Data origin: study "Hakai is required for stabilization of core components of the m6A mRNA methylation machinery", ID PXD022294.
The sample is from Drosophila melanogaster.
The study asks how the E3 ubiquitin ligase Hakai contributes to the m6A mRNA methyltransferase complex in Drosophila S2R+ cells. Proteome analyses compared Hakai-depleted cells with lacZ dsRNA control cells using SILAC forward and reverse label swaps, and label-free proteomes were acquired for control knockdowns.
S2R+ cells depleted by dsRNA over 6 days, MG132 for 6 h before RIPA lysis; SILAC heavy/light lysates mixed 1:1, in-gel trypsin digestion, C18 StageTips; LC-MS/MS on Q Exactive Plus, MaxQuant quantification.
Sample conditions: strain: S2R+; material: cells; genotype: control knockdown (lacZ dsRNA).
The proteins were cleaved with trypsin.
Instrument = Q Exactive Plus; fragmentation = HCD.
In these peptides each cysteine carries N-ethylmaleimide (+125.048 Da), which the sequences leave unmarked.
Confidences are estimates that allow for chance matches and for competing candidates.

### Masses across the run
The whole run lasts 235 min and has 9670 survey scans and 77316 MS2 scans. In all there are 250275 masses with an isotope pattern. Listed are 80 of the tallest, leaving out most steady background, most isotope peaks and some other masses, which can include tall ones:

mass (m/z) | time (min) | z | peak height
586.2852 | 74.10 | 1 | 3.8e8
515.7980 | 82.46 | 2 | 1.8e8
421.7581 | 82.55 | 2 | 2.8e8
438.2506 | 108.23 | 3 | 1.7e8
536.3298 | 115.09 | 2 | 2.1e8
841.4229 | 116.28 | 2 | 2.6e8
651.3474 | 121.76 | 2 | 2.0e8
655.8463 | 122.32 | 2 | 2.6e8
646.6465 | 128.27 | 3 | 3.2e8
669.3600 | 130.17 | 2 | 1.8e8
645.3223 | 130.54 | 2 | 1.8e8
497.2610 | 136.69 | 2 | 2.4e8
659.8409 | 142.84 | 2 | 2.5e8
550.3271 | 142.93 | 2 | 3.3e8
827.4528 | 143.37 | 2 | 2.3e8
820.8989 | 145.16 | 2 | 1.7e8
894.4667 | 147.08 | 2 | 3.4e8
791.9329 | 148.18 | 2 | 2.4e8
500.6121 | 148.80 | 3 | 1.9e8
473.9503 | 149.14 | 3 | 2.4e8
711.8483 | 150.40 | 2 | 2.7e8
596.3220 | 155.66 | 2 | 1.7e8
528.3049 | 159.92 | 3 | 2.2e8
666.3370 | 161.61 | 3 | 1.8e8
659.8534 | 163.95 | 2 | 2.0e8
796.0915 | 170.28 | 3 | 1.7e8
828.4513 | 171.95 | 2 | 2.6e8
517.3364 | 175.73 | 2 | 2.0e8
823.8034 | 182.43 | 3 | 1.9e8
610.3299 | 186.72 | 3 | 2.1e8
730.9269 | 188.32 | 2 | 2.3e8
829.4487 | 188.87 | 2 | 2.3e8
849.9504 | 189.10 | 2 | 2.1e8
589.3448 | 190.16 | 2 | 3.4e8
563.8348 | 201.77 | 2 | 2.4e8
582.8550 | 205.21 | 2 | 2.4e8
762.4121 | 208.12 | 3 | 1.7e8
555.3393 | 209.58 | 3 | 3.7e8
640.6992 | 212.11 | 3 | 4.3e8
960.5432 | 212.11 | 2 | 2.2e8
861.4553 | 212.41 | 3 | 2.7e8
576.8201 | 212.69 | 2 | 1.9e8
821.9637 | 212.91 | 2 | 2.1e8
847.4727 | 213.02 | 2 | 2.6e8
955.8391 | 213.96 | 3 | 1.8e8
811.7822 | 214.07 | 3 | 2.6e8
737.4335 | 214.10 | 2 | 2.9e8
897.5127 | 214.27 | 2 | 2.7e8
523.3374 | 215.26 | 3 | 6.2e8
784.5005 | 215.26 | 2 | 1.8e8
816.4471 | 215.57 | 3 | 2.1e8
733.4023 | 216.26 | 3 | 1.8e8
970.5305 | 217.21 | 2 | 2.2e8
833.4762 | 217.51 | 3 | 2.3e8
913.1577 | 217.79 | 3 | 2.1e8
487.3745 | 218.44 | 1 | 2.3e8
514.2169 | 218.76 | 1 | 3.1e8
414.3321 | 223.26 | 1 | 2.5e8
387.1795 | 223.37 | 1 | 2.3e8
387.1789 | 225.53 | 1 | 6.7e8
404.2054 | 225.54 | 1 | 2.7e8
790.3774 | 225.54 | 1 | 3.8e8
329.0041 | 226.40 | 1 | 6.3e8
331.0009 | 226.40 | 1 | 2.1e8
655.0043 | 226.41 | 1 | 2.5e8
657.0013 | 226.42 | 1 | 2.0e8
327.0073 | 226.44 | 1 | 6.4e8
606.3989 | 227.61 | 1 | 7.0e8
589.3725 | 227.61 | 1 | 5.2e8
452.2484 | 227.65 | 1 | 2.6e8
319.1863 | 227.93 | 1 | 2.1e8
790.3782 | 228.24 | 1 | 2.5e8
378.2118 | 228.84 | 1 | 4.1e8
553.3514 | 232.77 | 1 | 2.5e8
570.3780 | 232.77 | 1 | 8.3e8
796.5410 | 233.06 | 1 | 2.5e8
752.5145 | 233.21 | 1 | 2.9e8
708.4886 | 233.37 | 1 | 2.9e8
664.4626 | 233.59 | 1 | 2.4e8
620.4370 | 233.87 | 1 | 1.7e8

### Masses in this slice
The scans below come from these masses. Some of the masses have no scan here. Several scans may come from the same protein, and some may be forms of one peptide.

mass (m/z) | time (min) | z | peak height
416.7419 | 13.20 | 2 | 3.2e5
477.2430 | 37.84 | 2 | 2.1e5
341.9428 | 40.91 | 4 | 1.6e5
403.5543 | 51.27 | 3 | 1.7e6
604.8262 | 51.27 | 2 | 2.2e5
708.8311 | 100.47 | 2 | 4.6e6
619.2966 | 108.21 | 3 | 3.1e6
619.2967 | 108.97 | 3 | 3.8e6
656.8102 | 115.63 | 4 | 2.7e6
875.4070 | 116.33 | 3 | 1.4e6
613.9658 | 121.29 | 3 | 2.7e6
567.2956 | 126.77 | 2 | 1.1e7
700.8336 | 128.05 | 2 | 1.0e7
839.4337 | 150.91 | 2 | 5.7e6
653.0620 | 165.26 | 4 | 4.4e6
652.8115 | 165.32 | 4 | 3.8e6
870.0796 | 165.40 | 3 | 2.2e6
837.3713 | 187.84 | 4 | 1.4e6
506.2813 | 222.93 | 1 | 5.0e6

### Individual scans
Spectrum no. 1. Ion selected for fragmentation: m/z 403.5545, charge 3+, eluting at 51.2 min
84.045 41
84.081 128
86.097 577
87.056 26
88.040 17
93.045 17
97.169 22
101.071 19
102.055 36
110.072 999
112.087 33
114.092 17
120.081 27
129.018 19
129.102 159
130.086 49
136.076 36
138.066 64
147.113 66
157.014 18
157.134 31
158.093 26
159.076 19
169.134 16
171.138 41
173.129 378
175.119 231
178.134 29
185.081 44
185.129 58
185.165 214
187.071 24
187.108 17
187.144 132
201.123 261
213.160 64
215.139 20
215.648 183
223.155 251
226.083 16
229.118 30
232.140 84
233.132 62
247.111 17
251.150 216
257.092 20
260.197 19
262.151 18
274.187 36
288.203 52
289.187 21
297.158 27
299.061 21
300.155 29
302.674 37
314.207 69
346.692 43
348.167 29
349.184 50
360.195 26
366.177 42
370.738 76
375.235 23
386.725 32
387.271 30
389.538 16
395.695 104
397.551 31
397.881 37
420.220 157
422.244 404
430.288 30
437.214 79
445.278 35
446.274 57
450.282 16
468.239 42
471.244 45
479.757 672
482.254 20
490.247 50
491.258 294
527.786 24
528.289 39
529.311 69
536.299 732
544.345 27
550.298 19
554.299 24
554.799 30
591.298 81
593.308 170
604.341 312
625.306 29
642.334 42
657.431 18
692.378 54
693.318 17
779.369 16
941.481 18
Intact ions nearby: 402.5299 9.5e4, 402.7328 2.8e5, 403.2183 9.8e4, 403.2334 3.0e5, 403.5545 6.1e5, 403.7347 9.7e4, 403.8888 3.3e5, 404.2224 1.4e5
Call: HLDALNDRVR
Posterior probability: 99%
Peak annotations: 175.119 [y1]; 274.187 [y2]; 430.288 [y3]; 215.648 [y3++]; 386.725 [y6++]; 422.244 [y7++]; 479.757 [y8++]; 536.299 [y9++]; 251.150 [b2]; 366.177 [b3]; 437.214 [b4]; 550.298 [b5]; 779.369 [b7]; 468.239 [b8++]; 158.093 [y1-NH3]; 528.289 [y4-NH3]; 642.334 [y5-NH3]; 941.481 [y8-NH3]; 471.244 [y8-NH3++]; 527.786 [y9-NH3++]; 348.167 [b3-H2O]; 223.155 [a2]; 397.551 [precursor-H2O+++]; 397.881 [precursor-NH3+++]; 157.134 [int AL-CO]; 159.076 [int DA-CO]; 185.129 [int AL]; 187.071 [int DA]; 201.123 [int LD-CO]; 229.118 [int LD]; 300.155 [int LDA]; 86.097 [imm(L/I)]; 87.056 [imm(N)]; 88.040 [imm(D)]; 110.072 [imm(H)]; 112.087 [imm(R-NH3)]

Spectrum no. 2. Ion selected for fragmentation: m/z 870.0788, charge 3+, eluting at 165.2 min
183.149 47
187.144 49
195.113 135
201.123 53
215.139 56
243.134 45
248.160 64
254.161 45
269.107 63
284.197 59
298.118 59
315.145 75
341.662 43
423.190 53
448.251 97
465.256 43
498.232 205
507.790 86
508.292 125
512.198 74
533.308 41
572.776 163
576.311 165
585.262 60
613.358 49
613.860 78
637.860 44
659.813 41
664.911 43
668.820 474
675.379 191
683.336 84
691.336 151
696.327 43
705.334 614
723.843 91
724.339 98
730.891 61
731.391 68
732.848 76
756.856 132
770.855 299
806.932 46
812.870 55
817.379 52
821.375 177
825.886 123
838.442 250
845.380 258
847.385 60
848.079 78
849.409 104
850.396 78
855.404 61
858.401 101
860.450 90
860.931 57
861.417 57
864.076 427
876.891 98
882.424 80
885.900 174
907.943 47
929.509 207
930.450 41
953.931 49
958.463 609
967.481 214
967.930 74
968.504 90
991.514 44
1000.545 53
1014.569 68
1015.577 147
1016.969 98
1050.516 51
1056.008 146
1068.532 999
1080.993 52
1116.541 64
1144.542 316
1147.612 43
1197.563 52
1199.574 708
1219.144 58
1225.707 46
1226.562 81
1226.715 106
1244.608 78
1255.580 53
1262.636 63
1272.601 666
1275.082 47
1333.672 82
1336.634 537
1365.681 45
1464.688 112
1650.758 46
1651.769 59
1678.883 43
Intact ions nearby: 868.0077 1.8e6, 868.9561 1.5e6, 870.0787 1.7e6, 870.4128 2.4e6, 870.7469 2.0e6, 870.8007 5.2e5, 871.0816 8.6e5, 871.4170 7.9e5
Call: RPEDSPYLWQHMTEYVQTTAR
Posterior probability: 99%
Peak annotations: 448.251 [y4]; 576.311 [y5]; 675.379 [y6]; 838.442 [y7]; 967.481 [y8]; 1068.532 [y9]; 1199.574 [y10]; 1336.634 [y11]; 668.820 [y11++]; 1464.688 [y12]; 732.848 [y12++]; 1650.758 [y13]; 825.886 [y13++]; 882.424 [y14++]; 1056.008 [y17++]; 1226.562 [y20++]; 254.161 [b2]; 498.232 [b4]; 585.262 [b5]; 341.662 [b6++]; 845.380 [b7]; 423.190 [b7++]; 958.463 [b8]; 1144.542 [b9]; 572.776 [b9++]; 1272.601 [b10]; 705.334 [b11++]; 770.855 [b12++]; 821.375 [b13++]; 885.900 [b14++]; 1016.969 [b16++]; 1080.993 [b17++]; 1050.516 [y9-H2O]; 659.813 [y11-H2O++]; 723.843 [y12-H2O++]; 724.339 [y12-NH3++]; 817.379 [y13-NH3++]; 1255.580 [b10-NH3]; 696.327 [b11-H2O++]; 812.870 [b13-NH3++]; 876.891 [b14-H2O++]; 1116.541 [a9]; 1244.608 [a10]; 864.076 [precursor-H2O+++]; 269.107 [int HM]; 315.145 [int WQ]; 1651.769 [y13 isotope]

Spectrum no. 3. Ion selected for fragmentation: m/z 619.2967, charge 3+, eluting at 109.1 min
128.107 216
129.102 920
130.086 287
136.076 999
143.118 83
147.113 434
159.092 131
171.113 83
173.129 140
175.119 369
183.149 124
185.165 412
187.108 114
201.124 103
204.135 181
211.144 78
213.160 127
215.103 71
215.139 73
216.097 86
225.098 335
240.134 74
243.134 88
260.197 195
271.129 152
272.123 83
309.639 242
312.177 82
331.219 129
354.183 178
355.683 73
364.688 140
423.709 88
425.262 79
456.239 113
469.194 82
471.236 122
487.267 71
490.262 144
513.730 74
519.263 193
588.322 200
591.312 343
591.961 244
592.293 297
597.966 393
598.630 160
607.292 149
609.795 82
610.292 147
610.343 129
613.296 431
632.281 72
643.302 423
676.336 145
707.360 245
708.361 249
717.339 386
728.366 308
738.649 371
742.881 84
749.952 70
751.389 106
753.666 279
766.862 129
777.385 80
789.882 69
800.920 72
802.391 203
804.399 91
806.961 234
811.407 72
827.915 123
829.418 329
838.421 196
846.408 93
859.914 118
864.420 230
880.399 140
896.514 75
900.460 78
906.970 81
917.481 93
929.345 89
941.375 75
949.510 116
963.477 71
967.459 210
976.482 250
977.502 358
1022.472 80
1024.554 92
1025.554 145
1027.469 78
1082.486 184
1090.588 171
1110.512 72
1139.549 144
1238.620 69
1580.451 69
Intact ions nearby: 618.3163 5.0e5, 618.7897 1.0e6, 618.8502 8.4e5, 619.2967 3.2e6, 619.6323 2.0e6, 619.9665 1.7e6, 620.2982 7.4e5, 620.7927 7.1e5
Call: HSVFM(+15.99)VYFTHTGTQGK
Posterior probability: 99%
Peak annotations: 147.113 [y1]; 204.135 [y2]; 490.262 [y5]; 591.312 [y6]; 728.366 [y7]; 364.688 [y7++]; 829.418 [y8]; 976.482 [y9]; 1139.549 [y10]; 1238.620 [y11]; 766.862 [y13++]; 859.914 [y15++]; 225.098 [b2]; 471.236 [b4]; 309.639 [b5++]; 717.339 [b6]; 880.399 [b7]; 1027.469 [b8]; 129.102 [y1-H2O]; 130.086 [y1-NH3]; 187.108 [y2-NH3]; 355.683 [y7-H2O++]; 811.407 [y8-H2O]; 827.915 [y15-CH4SO++]; 963.477 [b8-CH4SO]; 1110.512 [b9-H2O]; 597.966 [precursor-CH4SO+++]; 613.296 [precursor-H2O+++]; 136.076 [imm(Y)]
Probable second peptide in the scan: RYENLTSIIK, charge 2, m/z 618.85; its peaks: 260.197 [y2]; 676.336 [b5]; 777.385 [b6]; 864.420 [b7]; 977.502 [b8]; 1090.588 [b9]

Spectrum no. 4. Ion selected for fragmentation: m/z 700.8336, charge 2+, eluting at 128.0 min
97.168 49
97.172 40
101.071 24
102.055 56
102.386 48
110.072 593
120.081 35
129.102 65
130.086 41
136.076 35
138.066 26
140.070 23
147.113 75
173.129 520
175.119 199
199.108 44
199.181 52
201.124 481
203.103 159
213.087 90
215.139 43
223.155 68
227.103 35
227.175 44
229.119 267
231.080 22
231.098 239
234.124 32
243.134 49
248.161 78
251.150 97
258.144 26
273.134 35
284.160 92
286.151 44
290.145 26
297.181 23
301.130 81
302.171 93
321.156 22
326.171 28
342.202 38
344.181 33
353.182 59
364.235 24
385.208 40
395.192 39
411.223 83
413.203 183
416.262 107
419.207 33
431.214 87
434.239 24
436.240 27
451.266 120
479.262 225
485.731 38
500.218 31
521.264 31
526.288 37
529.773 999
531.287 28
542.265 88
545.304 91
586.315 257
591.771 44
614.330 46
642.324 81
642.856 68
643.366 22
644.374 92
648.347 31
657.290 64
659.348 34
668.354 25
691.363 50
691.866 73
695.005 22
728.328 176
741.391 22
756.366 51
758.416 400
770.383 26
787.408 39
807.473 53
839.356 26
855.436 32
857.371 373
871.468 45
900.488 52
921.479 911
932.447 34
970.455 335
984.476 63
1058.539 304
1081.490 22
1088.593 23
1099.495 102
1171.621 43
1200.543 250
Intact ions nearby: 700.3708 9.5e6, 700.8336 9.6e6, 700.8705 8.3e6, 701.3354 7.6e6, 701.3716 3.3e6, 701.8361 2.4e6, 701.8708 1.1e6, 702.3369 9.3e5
Call: SLTEIEADMYTK
Posterior probability: 99%
Peak annotations: 147.113 [y1]; 248.161 [y2]; 411.223 [y3]; 542.265 [y4]; 657.290 [y5]; 728.328 [y6]; 857.371 [y7]; 970.455 [y8]; 485.731 [y8++]; 1099.495 [y9]; 1200.543 [y10]; 201.124 [b2]; 302.171 [b3]; 431.214 [b4]; 129.102 [y1-H2O]; 130.086 [y1-NH3]; 839.356 [y7-H2O]; 1081.490 [y9-H2O]; 591.771 [y10-H2O++]; 284.160 [b3-H2O]; 413.203 [b4-H2O]; 526.288 [b5-H2O]; 173.129 [a2]; 326.171 [int LTE-H2O]; 344.181 [int LTE]; 102.055 [imm(E)]; 136.076 [imm(Y)]
Probable second peptide in the scan: DLLHYNVEIQR, charge 2, m/z 700.37; its peaks: 175.119 [y1]; 229.119 [b2]; 342.202 [b3]; 416.262 [y3]; 479.262 [b4]; 545.304 [y4]; 642.324 [b5]; 644.374 [y5]; 756.366 [b6]; 758.416 [y6]; 855.436 [b7]; 921.479 [y7]; 984.476 [b8]; 1058.539 [y8]; 1171.621 [y9]

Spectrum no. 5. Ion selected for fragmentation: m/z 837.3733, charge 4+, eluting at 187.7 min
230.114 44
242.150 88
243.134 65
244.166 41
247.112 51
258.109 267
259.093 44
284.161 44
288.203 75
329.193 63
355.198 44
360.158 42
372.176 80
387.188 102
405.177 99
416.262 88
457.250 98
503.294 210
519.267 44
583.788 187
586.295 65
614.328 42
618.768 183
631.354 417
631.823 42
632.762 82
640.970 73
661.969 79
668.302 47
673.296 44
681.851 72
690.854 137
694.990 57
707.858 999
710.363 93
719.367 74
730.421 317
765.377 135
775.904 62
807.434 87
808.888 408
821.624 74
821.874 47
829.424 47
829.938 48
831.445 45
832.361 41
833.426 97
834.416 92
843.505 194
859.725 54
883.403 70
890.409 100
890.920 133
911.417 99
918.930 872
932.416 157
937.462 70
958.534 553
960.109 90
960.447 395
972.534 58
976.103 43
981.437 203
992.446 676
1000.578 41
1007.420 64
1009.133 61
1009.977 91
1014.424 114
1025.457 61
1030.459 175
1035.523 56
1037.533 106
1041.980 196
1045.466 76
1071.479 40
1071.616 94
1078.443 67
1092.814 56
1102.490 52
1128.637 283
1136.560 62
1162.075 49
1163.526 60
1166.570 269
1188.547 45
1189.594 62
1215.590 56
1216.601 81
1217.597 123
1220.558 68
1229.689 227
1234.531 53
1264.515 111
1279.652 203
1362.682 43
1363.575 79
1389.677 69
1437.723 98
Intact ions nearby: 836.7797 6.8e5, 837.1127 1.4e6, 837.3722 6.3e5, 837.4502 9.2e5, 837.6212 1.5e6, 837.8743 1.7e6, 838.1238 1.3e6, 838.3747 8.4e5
Call: AGEFFM(+15.99)AHNGWVM(+15.99)GYSDPLRDFAEEQPGR
Posterior probability: 99%
Peak annotations: 329.193 [y3]; 457.250 [y4]; 586.295 [y5]; 707.858 [y12++]; 765.377 [y13++]; 808.888 [y14++]; 918.930 [y16++]; 992.446 [y17++]; 661.969 [y17+++]; 1041.980 [y18++]; 694.990 [y18+++]; 1163.526 [y20++]; 1220.558 [y21++]; 859.725 [y22+++]; 883.403 [y23+++]; 932.416 [y24+++]; 981.437 [y25+++]; 1030.459 [y26+++]; 258.109 [b3]; 405.177 [b4]; 1078.443 [b10]; 1264.515 [b11]; 632.762 [b11++]; 960.447 [y17-CH4SO++]; 1009.977 [y18-CH4SO++]; 1188.547 [y21-CH4SO++]; 673.296 [b12-H2O++]; 230.114 [a3]; 247.112 [int VM(+15.99)]; 259.093 [int EE]
Probable second peptide in the scan: LQVEHTVTEEITGIDLVQSQIR, charge 3, m/z 836.78; its peaks: 242.150 [b2]; 288.203 [y2]; 416.262 [y3]; 503.294 [y4]; 631.354 [y5]; 730.421 [y6]; 807.434 [b7]; 843.505 [y7]; 958.534 [y8]; 1037.533 [b9]; 1071.616 [y9]; 1128.637 [y10]; 1166.570 [b10]; 1229.689 [y11]; 1279.652 [b11]; 1437.723 [b13]

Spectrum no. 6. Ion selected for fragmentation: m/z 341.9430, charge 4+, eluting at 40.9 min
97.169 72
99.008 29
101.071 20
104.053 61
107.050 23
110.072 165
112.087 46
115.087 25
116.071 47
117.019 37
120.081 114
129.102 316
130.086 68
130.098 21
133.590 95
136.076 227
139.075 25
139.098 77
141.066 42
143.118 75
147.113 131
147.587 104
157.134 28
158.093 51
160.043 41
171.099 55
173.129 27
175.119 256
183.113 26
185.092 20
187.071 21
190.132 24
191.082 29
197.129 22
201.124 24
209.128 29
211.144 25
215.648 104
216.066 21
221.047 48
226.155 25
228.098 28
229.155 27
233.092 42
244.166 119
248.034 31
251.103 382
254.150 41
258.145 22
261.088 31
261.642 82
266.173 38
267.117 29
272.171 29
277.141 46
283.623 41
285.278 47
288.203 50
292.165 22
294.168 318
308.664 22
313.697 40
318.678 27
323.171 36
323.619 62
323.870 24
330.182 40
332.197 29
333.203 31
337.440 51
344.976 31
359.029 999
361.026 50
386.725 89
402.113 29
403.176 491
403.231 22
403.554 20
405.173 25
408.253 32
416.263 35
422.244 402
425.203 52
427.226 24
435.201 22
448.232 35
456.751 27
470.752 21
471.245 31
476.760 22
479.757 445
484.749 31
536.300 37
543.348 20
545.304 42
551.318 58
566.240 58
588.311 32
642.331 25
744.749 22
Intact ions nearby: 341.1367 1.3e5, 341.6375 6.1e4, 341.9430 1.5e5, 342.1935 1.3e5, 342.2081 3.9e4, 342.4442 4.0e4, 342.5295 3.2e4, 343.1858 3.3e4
Against scan 1, the neutral mass is about 156.10 Da heavier. Shared peaks include that scan's y1, y3++, y6++, y7++, y8++ and y9++.
Call: RHLDALNDRVR
Posterior probability: 99%
Peak annotations: 175.119 [y1]; 215.648 [y3++]; 330.182 [y5++]; 386.725 [y6++]; 422.244 [y7++]; 479.757 [y8++]; 536.300 [y9++]; 403.554 [y10+++]; 294.168 [b2]; 147.587 [b2++]; 261.642 [b4++]; 158.093 [y1-NH3]; 642.331 [y5-NH3]; 470.752 [y8-H2O++]; 471.245 [y8-NH3++]; 277.141 [b2-NH3]; 139.075 [b2-NH3++]; 266.173 [a2]; 337.440 [precursor-H2O++++]; 110.072 [imm(H)]; 112.087 [imm(R-NH3)]

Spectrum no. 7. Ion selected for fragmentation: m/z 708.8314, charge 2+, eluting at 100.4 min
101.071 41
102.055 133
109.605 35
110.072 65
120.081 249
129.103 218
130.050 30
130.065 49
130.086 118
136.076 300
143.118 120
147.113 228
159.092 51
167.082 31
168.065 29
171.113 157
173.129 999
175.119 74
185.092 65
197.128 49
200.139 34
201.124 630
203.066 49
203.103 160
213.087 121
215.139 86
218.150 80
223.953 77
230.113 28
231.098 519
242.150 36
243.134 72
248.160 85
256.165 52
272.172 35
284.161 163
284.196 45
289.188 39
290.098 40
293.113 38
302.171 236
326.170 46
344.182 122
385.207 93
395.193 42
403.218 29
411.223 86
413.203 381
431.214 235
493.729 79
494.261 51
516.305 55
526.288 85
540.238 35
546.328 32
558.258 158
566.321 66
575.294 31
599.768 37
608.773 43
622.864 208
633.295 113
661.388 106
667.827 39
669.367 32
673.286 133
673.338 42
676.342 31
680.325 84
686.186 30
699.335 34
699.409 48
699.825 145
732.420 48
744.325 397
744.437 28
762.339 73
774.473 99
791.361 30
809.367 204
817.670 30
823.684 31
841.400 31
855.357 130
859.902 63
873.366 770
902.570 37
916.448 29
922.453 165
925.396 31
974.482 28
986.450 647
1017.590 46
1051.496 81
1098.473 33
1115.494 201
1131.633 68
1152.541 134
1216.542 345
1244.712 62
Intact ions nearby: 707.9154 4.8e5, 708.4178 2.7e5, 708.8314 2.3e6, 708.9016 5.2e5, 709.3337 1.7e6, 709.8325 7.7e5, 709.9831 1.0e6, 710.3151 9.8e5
Relative to scan 4, this peptide measures about 16.00 Da heavier. Shared peaks include scan 4's b2, b3, b4, y1, y2 and y3. Moved by the same mass: scan 4's y4 to 558.258, y5 to 673.286, y6 to 744.325, y7 to 873.366, y8 to 986.450.
Call: SLTEIEADM(+15.99)YTK
Posterior probability: 99%
Peak annotations: 147.113 [y1]; 248.160 [y2]; 411.223 [y3]; 558.258 [y4]; 673.286 [y5]; 744.325 [y6]; 873.366 [y7]; 986.450 [y8]; 493.729 [y8++]; 1115.494 [y9]; 1216.542 [y10]; 608.773 [y10++]; 201.124 [b2]; 302.171 [b3]; 431.214 [b4]; 673.338 [b6]; 129.103 [y1-H2O]; 130.086 [y1-NH3]; 494.261 [y4-CH4SO]; 680.325 [y6-CH4SO]; 809.367 [y7-CH4SO]; 855.357 [y7-H2O]; 922.453 [y8-CH4SO]; 1051.496 [y9-CH4SO]; 1098.473 [y9-NH3]; 1152.541 [y10-CH4SO]; 599.768 [y10-H2O++]; 284.161 [b3-H2O]; 413.203 [b4-H2O]; 526.288 [b5-H2O]; 841.400 [b8-H2O]; 173.129 [a2]; 403.218 [a4]; 699.825 [precursor-H2O++]; 197.128 [int LT-H2O]; 203.103 [int TE-CO]; 213.087 [int TE-H2O]; 215.139 [int LT]; 231.098 [int TE]; 243.134 [int EI]; 326.170 [int LTE-H2O]; 344.182 [int LTE]; 102.055 [imm(E)]; 136.076 [imm(Y)]

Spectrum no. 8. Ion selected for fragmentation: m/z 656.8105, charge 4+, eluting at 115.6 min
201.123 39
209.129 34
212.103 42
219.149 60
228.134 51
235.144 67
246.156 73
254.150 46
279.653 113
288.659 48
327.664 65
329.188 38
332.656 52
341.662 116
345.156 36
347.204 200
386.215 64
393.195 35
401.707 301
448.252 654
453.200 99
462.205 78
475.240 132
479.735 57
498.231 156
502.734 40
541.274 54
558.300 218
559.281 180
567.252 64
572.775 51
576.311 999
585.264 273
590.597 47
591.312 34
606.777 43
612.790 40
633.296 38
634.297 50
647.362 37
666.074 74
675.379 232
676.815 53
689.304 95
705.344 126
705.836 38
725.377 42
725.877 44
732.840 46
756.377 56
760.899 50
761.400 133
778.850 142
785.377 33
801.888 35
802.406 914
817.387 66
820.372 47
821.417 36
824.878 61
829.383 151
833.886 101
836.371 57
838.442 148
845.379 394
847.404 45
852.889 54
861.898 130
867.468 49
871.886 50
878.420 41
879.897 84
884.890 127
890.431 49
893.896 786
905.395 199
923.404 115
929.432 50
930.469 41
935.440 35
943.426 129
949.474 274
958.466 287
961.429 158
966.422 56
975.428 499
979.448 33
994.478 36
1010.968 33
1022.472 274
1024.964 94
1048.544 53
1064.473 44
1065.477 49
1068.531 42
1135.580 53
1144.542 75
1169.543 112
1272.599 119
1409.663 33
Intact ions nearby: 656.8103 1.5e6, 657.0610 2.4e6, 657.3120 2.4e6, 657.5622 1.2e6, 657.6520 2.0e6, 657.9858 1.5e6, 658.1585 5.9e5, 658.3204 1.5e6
Against scan 2, the neutral mass is about 16.00 Da heavier. The peaks in common include scan 2's b9, b9++, b10, y4, y5, y6, y7 and y9. Shifted by that mass, divided by the ion's charge: scan 2's b12++ to 778.850, b13++ to 829.383, b14++ to 893.896, b16++ to 1024.964, y11++ to 676.815.
Call: RPEDSPYLWQHM(+15.99)TEYVQTTAR
Posterior probability: 99%
Peak annotations: 246.156 [y2]; 347.204 [y3]; 448.252 [y4]; 576.311 [y5]; 288.659 [y5++]; 675.379 [y6]; 838.442 [y7]; 1068.531 [y9]; 676.815 [y11++]; 833.886 [y13++]; 890.431 [y14++]; 498.231 [b4]; 585.264 [b5]; 341.662 [b6++]; 845.379 [b7]; 958.466 [b8]; 479.735 [b8++]; 1144.542 [b9]; 572.775 [b9++]; 1272.599 [b10]; 1409.663 [b11]; 778.850 [b12++]; 829.383 [b13++]; 893.896 [b14++]; 975.428 [b15++]; 1024.964 [b16++]; 558.300 [y5-H2O]; 559.281 [y5-NH3]; 279.653 [y5-H2O++]; 821.417 [y7-NH3]; 949.474 [y8-H2O]; 475.240 [y8-H2O++]; 801.888 [y13-CH4SO++]; 824.878 [y13-H2O++]; 567.252 [b5-H2O]; 332.656 [b6-H2O++]; 820.372 [b13-H2O++]; 884.890 [b14-H2O++]; 966.422 [b15-H2O++]; 817.387 [a7]; 930.469 [a8]; 228.134 [int VQ]

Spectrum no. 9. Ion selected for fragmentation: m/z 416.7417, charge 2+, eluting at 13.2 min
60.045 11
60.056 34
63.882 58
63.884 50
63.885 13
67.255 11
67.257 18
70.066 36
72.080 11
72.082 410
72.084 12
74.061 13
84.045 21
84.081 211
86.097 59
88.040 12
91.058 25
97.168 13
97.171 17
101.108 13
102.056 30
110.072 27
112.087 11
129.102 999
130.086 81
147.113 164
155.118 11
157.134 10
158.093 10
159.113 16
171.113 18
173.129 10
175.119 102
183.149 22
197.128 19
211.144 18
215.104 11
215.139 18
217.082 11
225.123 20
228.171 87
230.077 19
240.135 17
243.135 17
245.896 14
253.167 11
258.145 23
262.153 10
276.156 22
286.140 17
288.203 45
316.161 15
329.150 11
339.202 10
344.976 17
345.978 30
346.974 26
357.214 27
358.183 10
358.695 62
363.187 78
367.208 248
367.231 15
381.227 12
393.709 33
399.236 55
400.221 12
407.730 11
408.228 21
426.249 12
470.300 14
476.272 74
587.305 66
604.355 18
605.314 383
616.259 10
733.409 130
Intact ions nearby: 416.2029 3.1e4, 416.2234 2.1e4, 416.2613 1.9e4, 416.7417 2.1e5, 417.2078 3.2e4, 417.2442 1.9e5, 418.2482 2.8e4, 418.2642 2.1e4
Call: VKEISEK
Posterior probability: 50%
Competing matches: VKELSEK (confidence 50%)
Peak annotations (first sequence): 147.113 [y1]; 276.156 [y2]; 363.187 [y3]; 476.272 [y4]; 605.314 [y5]; 733.409 [y6]; 367.208 [y6++]; 228.171 [b2]; 357.214 [b3]; 470.300 [b4]; 129.102 [y1-H2O]; 130.086 [y1-NH3]; 258.145 [y2-H2O]; 587.305 [y5-H2O]; 358.695 [y6-NH3++]; 211.144 [b2-NH3]; 339.202 [b3-H2O]; 408.228 [precursor-NH3++]; 215.139 [int EI-CO]; 217.082 [int SE]; 225.123 [int EI-H2O]; 243.135 [int EI]; 60.045 [imm(S)]; 72.082 [imm(V)]; 84.045 [imm(E-H2O)]; 84.081 [imm(K-NH3)]; 86.097 [imm(L/I)]; 101.108 [imm(K)]; 102.056 [imm(E)]

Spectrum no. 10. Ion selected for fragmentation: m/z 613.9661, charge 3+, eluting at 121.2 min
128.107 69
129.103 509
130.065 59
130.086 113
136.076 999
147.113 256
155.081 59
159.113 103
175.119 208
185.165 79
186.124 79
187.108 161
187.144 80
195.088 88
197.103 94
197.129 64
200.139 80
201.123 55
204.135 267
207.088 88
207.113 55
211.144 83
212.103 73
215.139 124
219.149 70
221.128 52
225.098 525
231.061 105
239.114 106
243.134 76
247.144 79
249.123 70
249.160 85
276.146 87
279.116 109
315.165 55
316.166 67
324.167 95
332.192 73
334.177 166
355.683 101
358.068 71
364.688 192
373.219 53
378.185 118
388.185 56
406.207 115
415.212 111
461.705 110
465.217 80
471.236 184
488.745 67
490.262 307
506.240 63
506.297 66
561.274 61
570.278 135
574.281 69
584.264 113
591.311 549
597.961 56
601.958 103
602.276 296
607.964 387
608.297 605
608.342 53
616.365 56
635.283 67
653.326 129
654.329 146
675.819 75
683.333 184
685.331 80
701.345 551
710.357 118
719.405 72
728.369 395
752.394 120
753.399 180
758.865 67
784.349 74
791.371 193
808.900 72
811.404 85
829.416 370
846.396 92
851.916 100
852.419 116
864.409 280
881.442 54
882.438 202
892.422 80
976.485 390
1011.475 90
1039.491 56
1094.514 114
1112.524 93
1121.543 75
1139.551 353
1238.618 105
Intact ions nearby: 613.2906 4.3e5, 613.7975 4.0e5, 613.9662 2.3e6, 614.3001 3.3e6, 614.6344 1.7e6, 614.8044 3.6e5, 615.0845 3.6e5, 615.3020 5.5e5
Relative to scan 3, this peptide measures about 15.99 Da lighter. Recurring here: scan 3's y5, y6, y7, y7++, y8, y9, y10 and y11. Moved by the same mass, divided by the ion's charge: that scan's b6 to 701.345, b7 to 864.409, b8 to 1011.475, y13++ to 758.865, y15++ to 851.916.
Call: HSVFMVYFTHTGTQGK
Posterior probability: 99%
Peak annotations: 147.113 [y1]; 204.135 [y2]; 332.192 [y3]; 490.262 [y5]; 591.311 [y6]; 728.369 [y7]; 364.688 [y7++]; 829.416 [y8]; 415.212 [y8++]; 976.485 [y9]; 488.745 [y9++]; 1139.551 [y10]; 570.278 [y10++]; 1238.618 [y11]; 685.331 [y12++]; 758.865 [y13++]; 851.916 [y15++]; 225.098 [b2]; 324.167 [b3]; 471.236 [b4]; 602.276 [b5]; 701.345 [b6]; 864.409 [b7]; 1011.475 [b8]; 506.240 [b8++]; 1112.524 [b9]; 675.819 [b11++]; 129.103 [y1-H2O]; 130.086 [y1-NH3]; 186.124 [y2-H2O]; 187.108 [y2-NH3]; 315.165 [y3-NH3]; 574.281 [y6-NH3]; 710.357 [y7-H2O]; 355.683 [y7-H2O++]; 811.404 [y8-H2O]; 406.207 [y8-H2O++]; 1121.543 [y10-H2O]; 561.274 [y10-H2O++]; 207.088 [b2-H2O]; 584.264 [b5-H2O]; 683.333 [b6-H2O]; 846.396 [b7-H2O]; 1094.514 [b9-H2O]; 197.103 [a2]; 607.964 [precursor-H2O+++]; 608.297 [precursor-NH3+++]; 219.149 [int VF-CO]; 221.128 [int FT-CO]; 239.114 [int TH]; 247.144 [int VF]; 249.123 [int FT]; 279.116 [int FM]; 316.166 [int SVF-H2O]; 334.177 [int SVF]; 378.185 [int VFM]; 388.185 [int TGTQ]; 465.217 [int SVFM]; 136.076 [imm(Y)]; 852.419 [y15++ isotope]

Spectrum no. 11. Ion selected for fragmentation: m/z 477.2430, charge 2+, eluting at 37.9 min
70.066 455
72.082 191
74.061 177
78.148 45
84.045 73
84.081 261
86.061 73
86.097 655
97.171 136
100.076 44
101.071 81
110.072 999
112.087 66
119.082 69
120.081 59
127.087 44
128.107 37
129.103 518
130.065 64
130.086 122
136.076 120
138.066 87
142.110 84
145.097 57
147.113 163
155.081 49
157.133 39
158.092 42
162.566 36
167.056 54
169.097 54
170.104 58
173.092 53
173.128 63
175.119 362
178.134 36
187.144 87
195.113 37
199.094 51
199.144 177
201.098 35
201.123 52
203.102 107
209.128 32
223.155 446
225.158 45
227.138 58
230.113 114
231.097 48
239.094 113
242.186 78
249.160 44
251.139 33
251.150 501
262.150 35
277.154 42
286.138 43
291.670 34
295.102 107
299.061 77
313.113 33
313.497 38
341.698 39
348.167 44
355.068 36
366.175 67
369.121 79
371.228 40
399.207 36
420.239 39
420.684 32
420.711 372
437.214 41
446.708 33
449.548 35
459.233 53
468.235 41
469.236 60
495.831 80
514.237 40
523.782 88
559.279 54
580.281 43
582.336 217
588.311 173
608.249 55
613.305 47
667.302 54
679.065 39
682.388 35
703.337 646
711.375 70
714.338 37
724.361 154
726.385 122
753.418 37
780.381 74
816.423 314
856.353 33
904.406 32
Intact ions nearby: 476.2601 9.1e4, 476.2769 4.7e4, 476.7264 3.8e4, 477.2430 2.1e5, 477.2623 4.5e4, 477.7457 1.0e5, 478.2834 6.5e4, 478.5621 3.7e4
Compared with scan 1, the neutral mass is about 255.17 Da lighter. Shared peaks include scan 1's b2, b3, b4 and y1.
Call: HLDALNDR
Posterior probability: 98%
Peak annotations: 175.119 [y1]; 588.311 [y5]; 703.337 [y6]; 816.423 [y7]; 251.150 [b2]; 366.175 [b3]; 437.214 [b4]; 158.092 [y1-NH3]; 348.167 [b3-H2O]; 223.155 [a2]; 468.235 [precursor-H2O++]; 86.097 [imm(L/I)]; 110.072 [imm(H)]; 112.087 [imm(R-NH3)]

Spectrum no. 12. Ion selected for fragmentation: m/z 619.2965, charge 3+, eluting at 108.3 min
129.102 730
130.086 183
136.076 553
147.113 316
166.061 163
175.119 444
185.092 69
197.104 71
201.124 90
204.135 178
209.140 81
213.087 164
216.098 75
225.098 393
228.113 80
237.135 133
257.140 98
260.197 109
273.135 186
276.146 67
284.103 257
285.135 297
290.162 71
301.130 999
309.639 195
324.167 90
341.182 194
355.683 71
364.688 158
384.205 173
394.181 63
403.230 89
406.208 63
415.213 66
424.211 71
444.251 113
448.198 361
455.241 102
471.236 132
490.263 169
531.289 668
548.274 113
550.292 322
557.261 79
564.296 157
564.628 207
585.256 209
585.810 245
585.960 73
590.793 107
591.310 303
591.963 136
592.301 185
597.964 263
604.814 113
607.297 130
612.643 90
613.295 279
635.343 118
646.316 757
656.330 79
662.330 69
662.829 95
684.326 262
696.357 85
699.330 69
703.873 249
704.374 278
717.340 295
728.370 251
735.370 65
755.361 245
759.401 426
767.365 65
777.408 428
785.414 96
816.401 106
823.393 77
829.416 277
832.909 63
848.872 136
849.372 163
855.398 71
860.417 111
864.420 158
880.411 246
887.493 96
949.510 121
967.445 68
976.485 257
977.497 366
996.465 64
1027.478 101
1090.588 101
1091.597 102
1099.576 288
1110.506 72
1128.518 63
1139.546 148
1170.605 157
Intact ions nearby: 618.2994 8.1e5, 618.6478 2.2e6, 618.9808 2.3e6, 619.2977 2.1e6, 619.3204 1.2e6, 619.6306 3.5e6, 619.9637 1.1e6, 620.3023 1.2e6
The same precursor as scan 3. Recurring here: that scan's y2, y5, y6, y7, y7++, y8, y9 and y10.
Call: HSVFM(+15.99)VYFTHTGTQGK
Posterior probability: 99%
Peak annotations: 147.113 [y1]; 204.135 [y2]; 490.263 [y5]; 591.310 [y6]; 728.370 [y7]; 364.688 [y7++]; 829.416 [y8]; 415.213 [y8++]; 976.485 [y9]; 1139.546 [y10]; 816.401 [y14++]; 225.098 [b2]; 324.167 [b3]; 471.236 [b4]; 309.639 [b5++]; 717.340 [b6]; 880.411 [b7]; 1027.478 [b8]; 1128.518 [b9]; 855.398 [b15++]; 129.102 [y1-H2O]; 130.086 [y1-NH3]; 355.683 [y7-H2O++]; 406.208 [y8-H2O++]; 684.326 [y12-H2O++]; 699.330 [b6-H2O]; 1110.506 [b9-H2O]; 197.104 [a2]; 597.964 [precursor-CH4SO+++]; 613.295 [precursor-H2O+++]; 394.181 [int VFM(+15.99)]; 136.076 [imm(Y)]

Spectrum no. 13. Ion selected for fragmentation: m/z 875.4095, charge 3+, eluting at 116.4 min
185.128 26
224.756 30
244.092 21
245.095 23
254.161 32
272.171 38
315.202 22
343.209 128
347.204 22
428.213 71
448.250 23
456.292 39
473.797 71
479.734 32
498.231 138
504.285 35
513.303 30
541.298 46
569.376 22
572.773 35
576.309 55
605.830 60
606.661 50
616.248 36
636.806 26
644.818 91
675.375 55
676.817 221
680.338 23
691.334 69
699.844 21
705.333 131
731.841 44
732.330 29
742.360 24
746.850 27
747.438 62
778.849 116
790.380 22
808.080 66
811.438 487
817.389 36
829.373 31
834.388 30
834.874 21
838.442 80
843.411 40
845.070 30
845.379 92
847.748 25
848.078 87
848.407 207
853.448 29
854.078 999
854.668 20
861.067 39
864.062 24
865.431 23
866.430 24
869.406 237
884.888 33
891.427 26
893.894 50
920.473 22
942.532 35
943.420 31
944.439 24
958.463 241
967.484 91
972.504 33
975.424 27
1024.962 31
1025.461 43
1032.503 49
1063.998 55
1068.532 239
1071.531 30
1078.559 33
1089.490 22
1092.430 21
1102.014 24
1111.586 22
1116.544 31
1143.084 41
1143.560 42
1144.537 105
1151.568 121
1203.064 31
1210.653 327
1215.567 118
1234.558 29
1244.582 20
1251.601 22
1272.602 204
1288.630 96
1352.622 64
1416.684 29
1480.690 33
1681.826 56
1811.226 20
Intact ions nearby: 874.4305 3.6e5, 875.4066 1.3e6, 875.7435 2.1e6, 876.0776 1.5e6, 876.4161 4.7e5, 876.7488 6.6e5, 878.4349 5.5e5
Same neutral mass as scan 8, in a different charge state. The peaks in common include that scan's b16++, y3, y4, y5, y6, y7, y9 and y11++.
Call: RPEDSPYLWQHM(+15.99)TEYVQTTAR
Posterior probability: 99%
Peak annotations: 347.204 [y3]; 448.250 [y4]; 576.309 [y5]; 675.375 [y6]; 838.442 [y7]; 967.484 [y8]; 1068.532 [y9]; 1215.567 [y10]; 1352.622 [y11]; 676.817 [y11++]; 1480.690 [y12]; 1063.998 [y17++]; 1234.558 [y20++]; 254.161 [b2]; 498.231 [b4]; 845.379 [b7]; 958.463 [b8]; 479.734 [b8++]; 1144.537 [b9]; 572.773 [b9++]; 1272.602 [b10]; 636.806 [b10++]; 705.333 [b11++]; 778.849 [b12++]; 829.373 [b13++]; 893.894 [b14++]; 975.424 [b15++]; 1024.962 [b16++]; 1151.568 [y10-CH4SO]; 1288.630 [y11-CH4SO]; 644.818 [y11-CH4SO++]; 1416.684 [y12-CH4SO]; 731.841 [y12-H2O++]; 732.330 [y12-NH3++]; 884.888 [b14-H2O++]; 817.389 [a7]; 1116.544 [a9]; 854.078 [precursor-CH4SO+++]; 869.406 [precursor-H2O+++]; 1025.461 [b16++ isotope]

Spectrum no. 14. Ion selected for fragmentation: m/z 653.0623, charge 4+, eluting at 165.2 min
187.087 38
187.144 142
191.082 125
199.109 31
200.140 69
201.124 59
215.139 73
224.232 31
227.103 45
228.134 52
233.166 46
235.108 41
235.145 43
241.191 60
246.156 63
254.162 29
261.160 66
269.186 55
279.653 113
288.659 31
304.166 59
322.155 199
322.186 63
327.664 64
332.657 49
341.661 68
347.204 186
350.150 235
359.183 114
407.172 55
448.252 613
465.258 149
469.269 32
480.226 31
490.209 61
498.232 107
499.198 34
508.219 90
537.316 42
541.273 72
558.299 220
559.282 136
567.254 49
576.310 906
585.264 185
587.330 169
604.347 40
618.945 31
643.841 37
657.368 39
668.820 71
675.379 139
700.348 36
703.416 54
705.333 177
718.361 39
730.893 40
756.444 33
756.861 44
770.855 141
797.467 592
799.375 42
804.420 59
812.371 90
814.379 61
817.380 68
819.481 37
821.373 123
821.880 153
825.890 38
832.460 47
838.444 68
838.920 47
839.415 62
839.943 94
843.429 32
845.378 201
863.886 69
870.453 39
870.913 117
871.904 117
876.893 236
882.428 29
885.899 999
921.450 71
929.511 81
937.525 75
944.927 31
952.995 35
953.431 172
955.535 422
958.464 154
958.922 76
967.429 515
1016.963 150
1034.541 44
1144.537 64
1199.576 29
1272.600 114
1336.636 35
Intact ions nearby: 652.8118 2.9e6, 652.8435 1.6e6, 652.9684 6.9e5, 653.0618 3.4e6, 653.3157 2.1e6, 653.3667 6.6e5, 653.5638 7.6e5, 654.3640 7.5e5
Call: RPEDSPYLWQHMTEYVQTTAR selected as M+1
Posterior probability: 99%
Peak annotations: 246.156 [y2]; 347.204 [y3]; 448.252 [y4]; 576.310 [y5]; 288.659 [y5++]; 675.379 [y6]; 838.444 [y7]; 1199.576 [y10]; 1336.636 [y11]; 668.820 [y11++]; 825.890 [y13++]; 882.428 [y14++]; 254.162 [b2]; 498.232 [b4]; 585.264 [b5]; 341.661 [b6++]; 845.378 [b7]; 958.464 [b8]; 1144.537 [b9]; 1272.600 [b10]; 705.333 [b11++]; 770.855 [b12++]; 821.373 [b13++]; 885.899 [b14++]; 967.429 [b15++]; 1016.963 [b16++]; 558.299 [y5-H2O]; 559.282 [y5-NH3]; 279.653 [y5-H2O++]; 657.368 [y6-H2O]; 817.380 [y13-NH3++]; 480.226 [b4-H2O]; 567.254 [b5-H2O]; 332.657 [b6-H2O++]; 812.371 [b13-H2O++]; 876.893 [b14-H2O++]; 958.922 [b15-NH3++]; 199.109 [int PE-CO]; 200.140 [int VQ-CO]; 227.103 [int PE]; 228.134 [int VQ]; 499.198 [int HMTE]; 821.880 [b13++ isotope]

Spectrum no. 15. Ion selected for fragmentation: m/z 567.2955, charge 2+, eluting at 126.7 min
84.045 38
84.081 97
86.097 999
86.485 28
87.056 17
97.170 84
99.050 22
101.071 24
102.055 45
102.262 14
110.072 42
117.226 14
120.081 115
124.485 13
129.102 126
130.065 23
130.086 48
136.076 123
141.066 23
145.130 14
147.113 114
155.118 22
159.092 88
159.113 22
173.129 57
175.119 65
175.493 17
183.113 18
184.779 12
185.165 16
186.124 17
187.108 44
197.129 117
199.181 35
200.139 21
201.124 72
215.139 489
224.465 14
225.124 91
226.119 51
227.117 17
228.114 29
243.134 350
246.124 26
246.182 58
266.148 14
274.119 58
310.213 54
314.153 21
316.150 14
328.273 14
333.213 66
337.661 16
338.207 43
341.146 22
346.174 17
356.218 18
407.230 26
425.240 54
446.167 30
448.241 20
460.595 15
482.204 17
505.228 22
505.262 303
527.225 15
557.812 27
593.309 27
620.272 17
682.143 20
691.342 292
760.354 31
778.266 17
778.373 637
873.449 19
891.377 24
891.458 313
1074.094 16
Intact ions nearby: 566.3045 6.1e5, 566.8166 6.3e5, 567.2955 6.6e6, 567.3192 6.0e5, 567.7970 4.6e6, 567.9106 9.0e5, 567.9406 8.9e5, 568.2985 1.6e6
Call: ELISWGDSVK
Posterior probability: 99%
Peak annotations: 147.113 [y1]; 246.182 [y2]; 333.213 [y3]; 448.241 [y4]; 505.262 [y5]; 691.342 [y6]; 346.174 [y6++]; 778.373 [y7]; 891.458 [y8]; 243.134 [b2]; 356.218 [b3]; 129.102 [y1-H2O]; 130.086 [y1-NH3]; 337.661 [y6-NH3++]; 873.449 [y8-H2O]; 225.124 [b2-H2O]; 338.207 [b3-H2O]; 425.240 [b4-H2O]; 102.055 [a1]; 215.139 [a2]; 159.113 [int SV-CO]; 173.129 [int IS-CO]; 183.113 [int IS-H2O]; 187.108 [int SV]; 201.124 [int IS]; 246.124 [int SW-CO]; 274.119 [int SW]; 446.167 [int SWGD]; 84.045 [imm(E-H2O)]; 84.081 [imm(K-NH3)]; 86.097 [imm(L/I)]; 159.092 [imm(W)]

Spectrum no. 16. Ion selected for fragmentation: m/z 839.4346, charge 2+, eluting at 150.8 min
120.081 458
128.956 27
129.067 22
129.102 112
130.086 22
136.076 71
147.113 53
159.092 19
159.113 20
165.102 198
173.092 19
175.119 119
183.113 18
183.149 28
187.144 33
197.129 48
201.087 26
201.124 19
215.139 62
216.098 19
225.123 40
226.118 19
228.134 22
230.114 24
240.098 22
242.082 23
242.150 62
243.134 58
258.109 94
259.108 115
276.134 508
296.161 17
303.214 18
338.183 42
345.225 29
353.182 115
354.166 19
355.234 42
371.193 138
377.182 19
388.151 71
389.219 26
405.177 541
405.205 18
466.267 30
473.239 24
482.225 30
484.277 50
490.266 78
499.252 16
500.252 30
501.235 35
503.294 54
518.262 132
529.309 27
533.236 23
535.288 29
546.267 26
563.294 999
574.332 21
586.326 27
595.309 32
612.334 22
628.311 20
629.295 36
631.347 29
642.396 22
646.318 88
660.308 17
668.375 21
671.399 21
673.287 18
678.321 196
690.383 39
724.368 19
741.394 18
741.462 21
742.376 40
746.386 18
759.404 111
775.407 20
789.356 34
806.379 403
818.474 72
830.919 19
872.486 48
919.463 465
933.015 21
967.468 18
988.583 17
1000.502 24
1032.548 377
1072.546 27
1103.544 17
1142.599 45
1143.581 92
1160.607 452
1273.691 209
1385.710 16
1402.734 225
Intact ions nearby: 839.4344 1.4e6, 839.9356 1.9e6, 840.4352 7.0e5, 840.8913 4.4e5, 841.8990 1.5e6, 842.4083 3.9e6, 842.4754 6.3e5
Call: FQEIQLIQDPQYR
Posterior probability: 99%
Peak annotations: 175.119 [y1]; 338.183 [y2]; 563.294 [y4]; 678.321 [y5]; 806.379 [y6]; 919.463 [y7]; 1032.548 [y8]; 1160.607 [y9]; 1273.691 [y10]; 1402.734 [y11]; 276.134 [b2]; 405.177 [b3]; 518.262 [b4]; 646.318 [b5]; 759.404 [b6]; 872.486 [b7]; 546.267 [y4-NH3]; 660.308 [y5-H2O]; 789.356 [y6-NH3]; 1142.599 [y9-H2O]; 1143.581 [y9-NH3]; 1385.710 [y11-NH3]; 259.108 [b2-NH3]; 388.151 [b3-NH3]; 500.252 [b4-H2O]; 501.235 [b4-NH3]; 628.311 [b5-H2O]; 629.295 [b5-NH3]; 741.394 [b6-H2O]; 742.376 [b6-NH3]; 377.182 [a3]; 490.266 [a4]; 830.919 [precursor-NH3++]; 215.139 [int EI-CO]; 225.123 [int EI-H2O]; 226.118 [int PQ]; 230.114 [int QE-CO]; 240.098 [int QE-H2O]; 242.150 [int IQ]; 243.134 [int EI]; 258.109 [int QE]; 353.182 [int QEI-H2O]; 355.234 [int IQL]; 371.193 [int QEI]; 484.277 [int EIQL]; 499.252 [int QEIQ]; 120.081 [imm(F)]; 136.076 [imm(Y)]

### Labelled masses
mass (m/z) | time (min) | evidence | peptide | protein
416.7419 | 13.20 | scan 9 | VKEISEK (I or L uncertain) | Glycogen debranching enzyme (C7LAB1)
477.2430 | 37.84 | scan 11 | HLDALNDR | Glycogen debranching enzyme (C7LAB1)
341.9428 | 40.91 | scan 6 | RHLDALNDRVR | Glycogen debranching enzyme (C7LAB1)
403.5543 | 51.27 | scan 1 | HLDALNDRVR | Glycogen debranching enzyme (C7LAB1)
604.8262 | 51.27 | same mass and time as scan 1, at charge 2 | HLDALNDRVR | Glycogen debranching enzyme (C7LAB1)
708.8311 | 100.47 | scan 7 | SLTEIEADM(+15.99)YTK | Glycogen debranching enzyme (C7LAB1)
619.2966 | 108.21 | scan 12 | HSVFM(+15.99)VYFTHTGTQGK | Glycogen debranching enzyme (C7LAB1)
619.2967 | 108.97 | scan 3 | HSVFM(+15.99)VYFTHTGTQGK | Glycogen debranching enzyme (C7LAB1)
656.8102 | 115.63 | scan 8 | RPEDSPYLWQHM(+15.99)TEYVQTTAR | Glycogen debranching enzyme (C7LAB1)
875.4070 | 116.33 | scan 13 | RPEDSPYLWQHM(+15.99)TEYVQTTAR | Glycogen debranching enzyme (C7LAB1)
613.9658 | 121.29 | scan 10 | HSVFMVYFTHTGTQGK | Glycogen debranching enzyme (C7LAB1)
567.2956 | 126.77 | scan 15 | ELISWGDSVK | Glycogen debranching enzyme (C7LAB1)
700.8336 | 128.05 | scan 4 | SLTEIEADMYTK | Glycogen debranching enzyme (C7LAB1)
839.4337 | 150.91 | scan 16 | FQEIQLIQDPQYR | Glycogen debranching enzyme (C7LAB1)
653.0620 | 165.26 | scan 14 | RPEDSPYLWQHMTEYVQTTAR selected as M+1 | Glycogen debranching enzyme (C7LAB1)
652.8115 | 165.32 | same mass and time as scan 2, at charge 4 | RPEDSPYLWQHMTEYVQTTAR | Glycogen debranching enzyme (C7LAB1)
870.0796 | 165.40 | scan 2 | RPEDSPYLWQHMTEYVQTTAR | Glycogen debranching enzyme (C7LAB1)
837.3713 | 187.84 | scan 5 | AGEFFM(+15.99)AHNGWVM(+15.99)GYSDPLRDFAEEQPGR | Glycogen debranching enzyme (C7LAB1)
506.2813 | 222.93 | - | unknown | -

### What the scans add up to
- Scans 1, 2, 3, 4, 5, 6, 7, 8, 9, 10, 11, 12, 13, 14, 15 and 16: 10 peptides of Glycogen debranching enzyme (CG9485-RB, C7LAB1). These scans cover residues 454-466, 504-514, 544-607, 615-624 and 630-650 of its 1640 residues.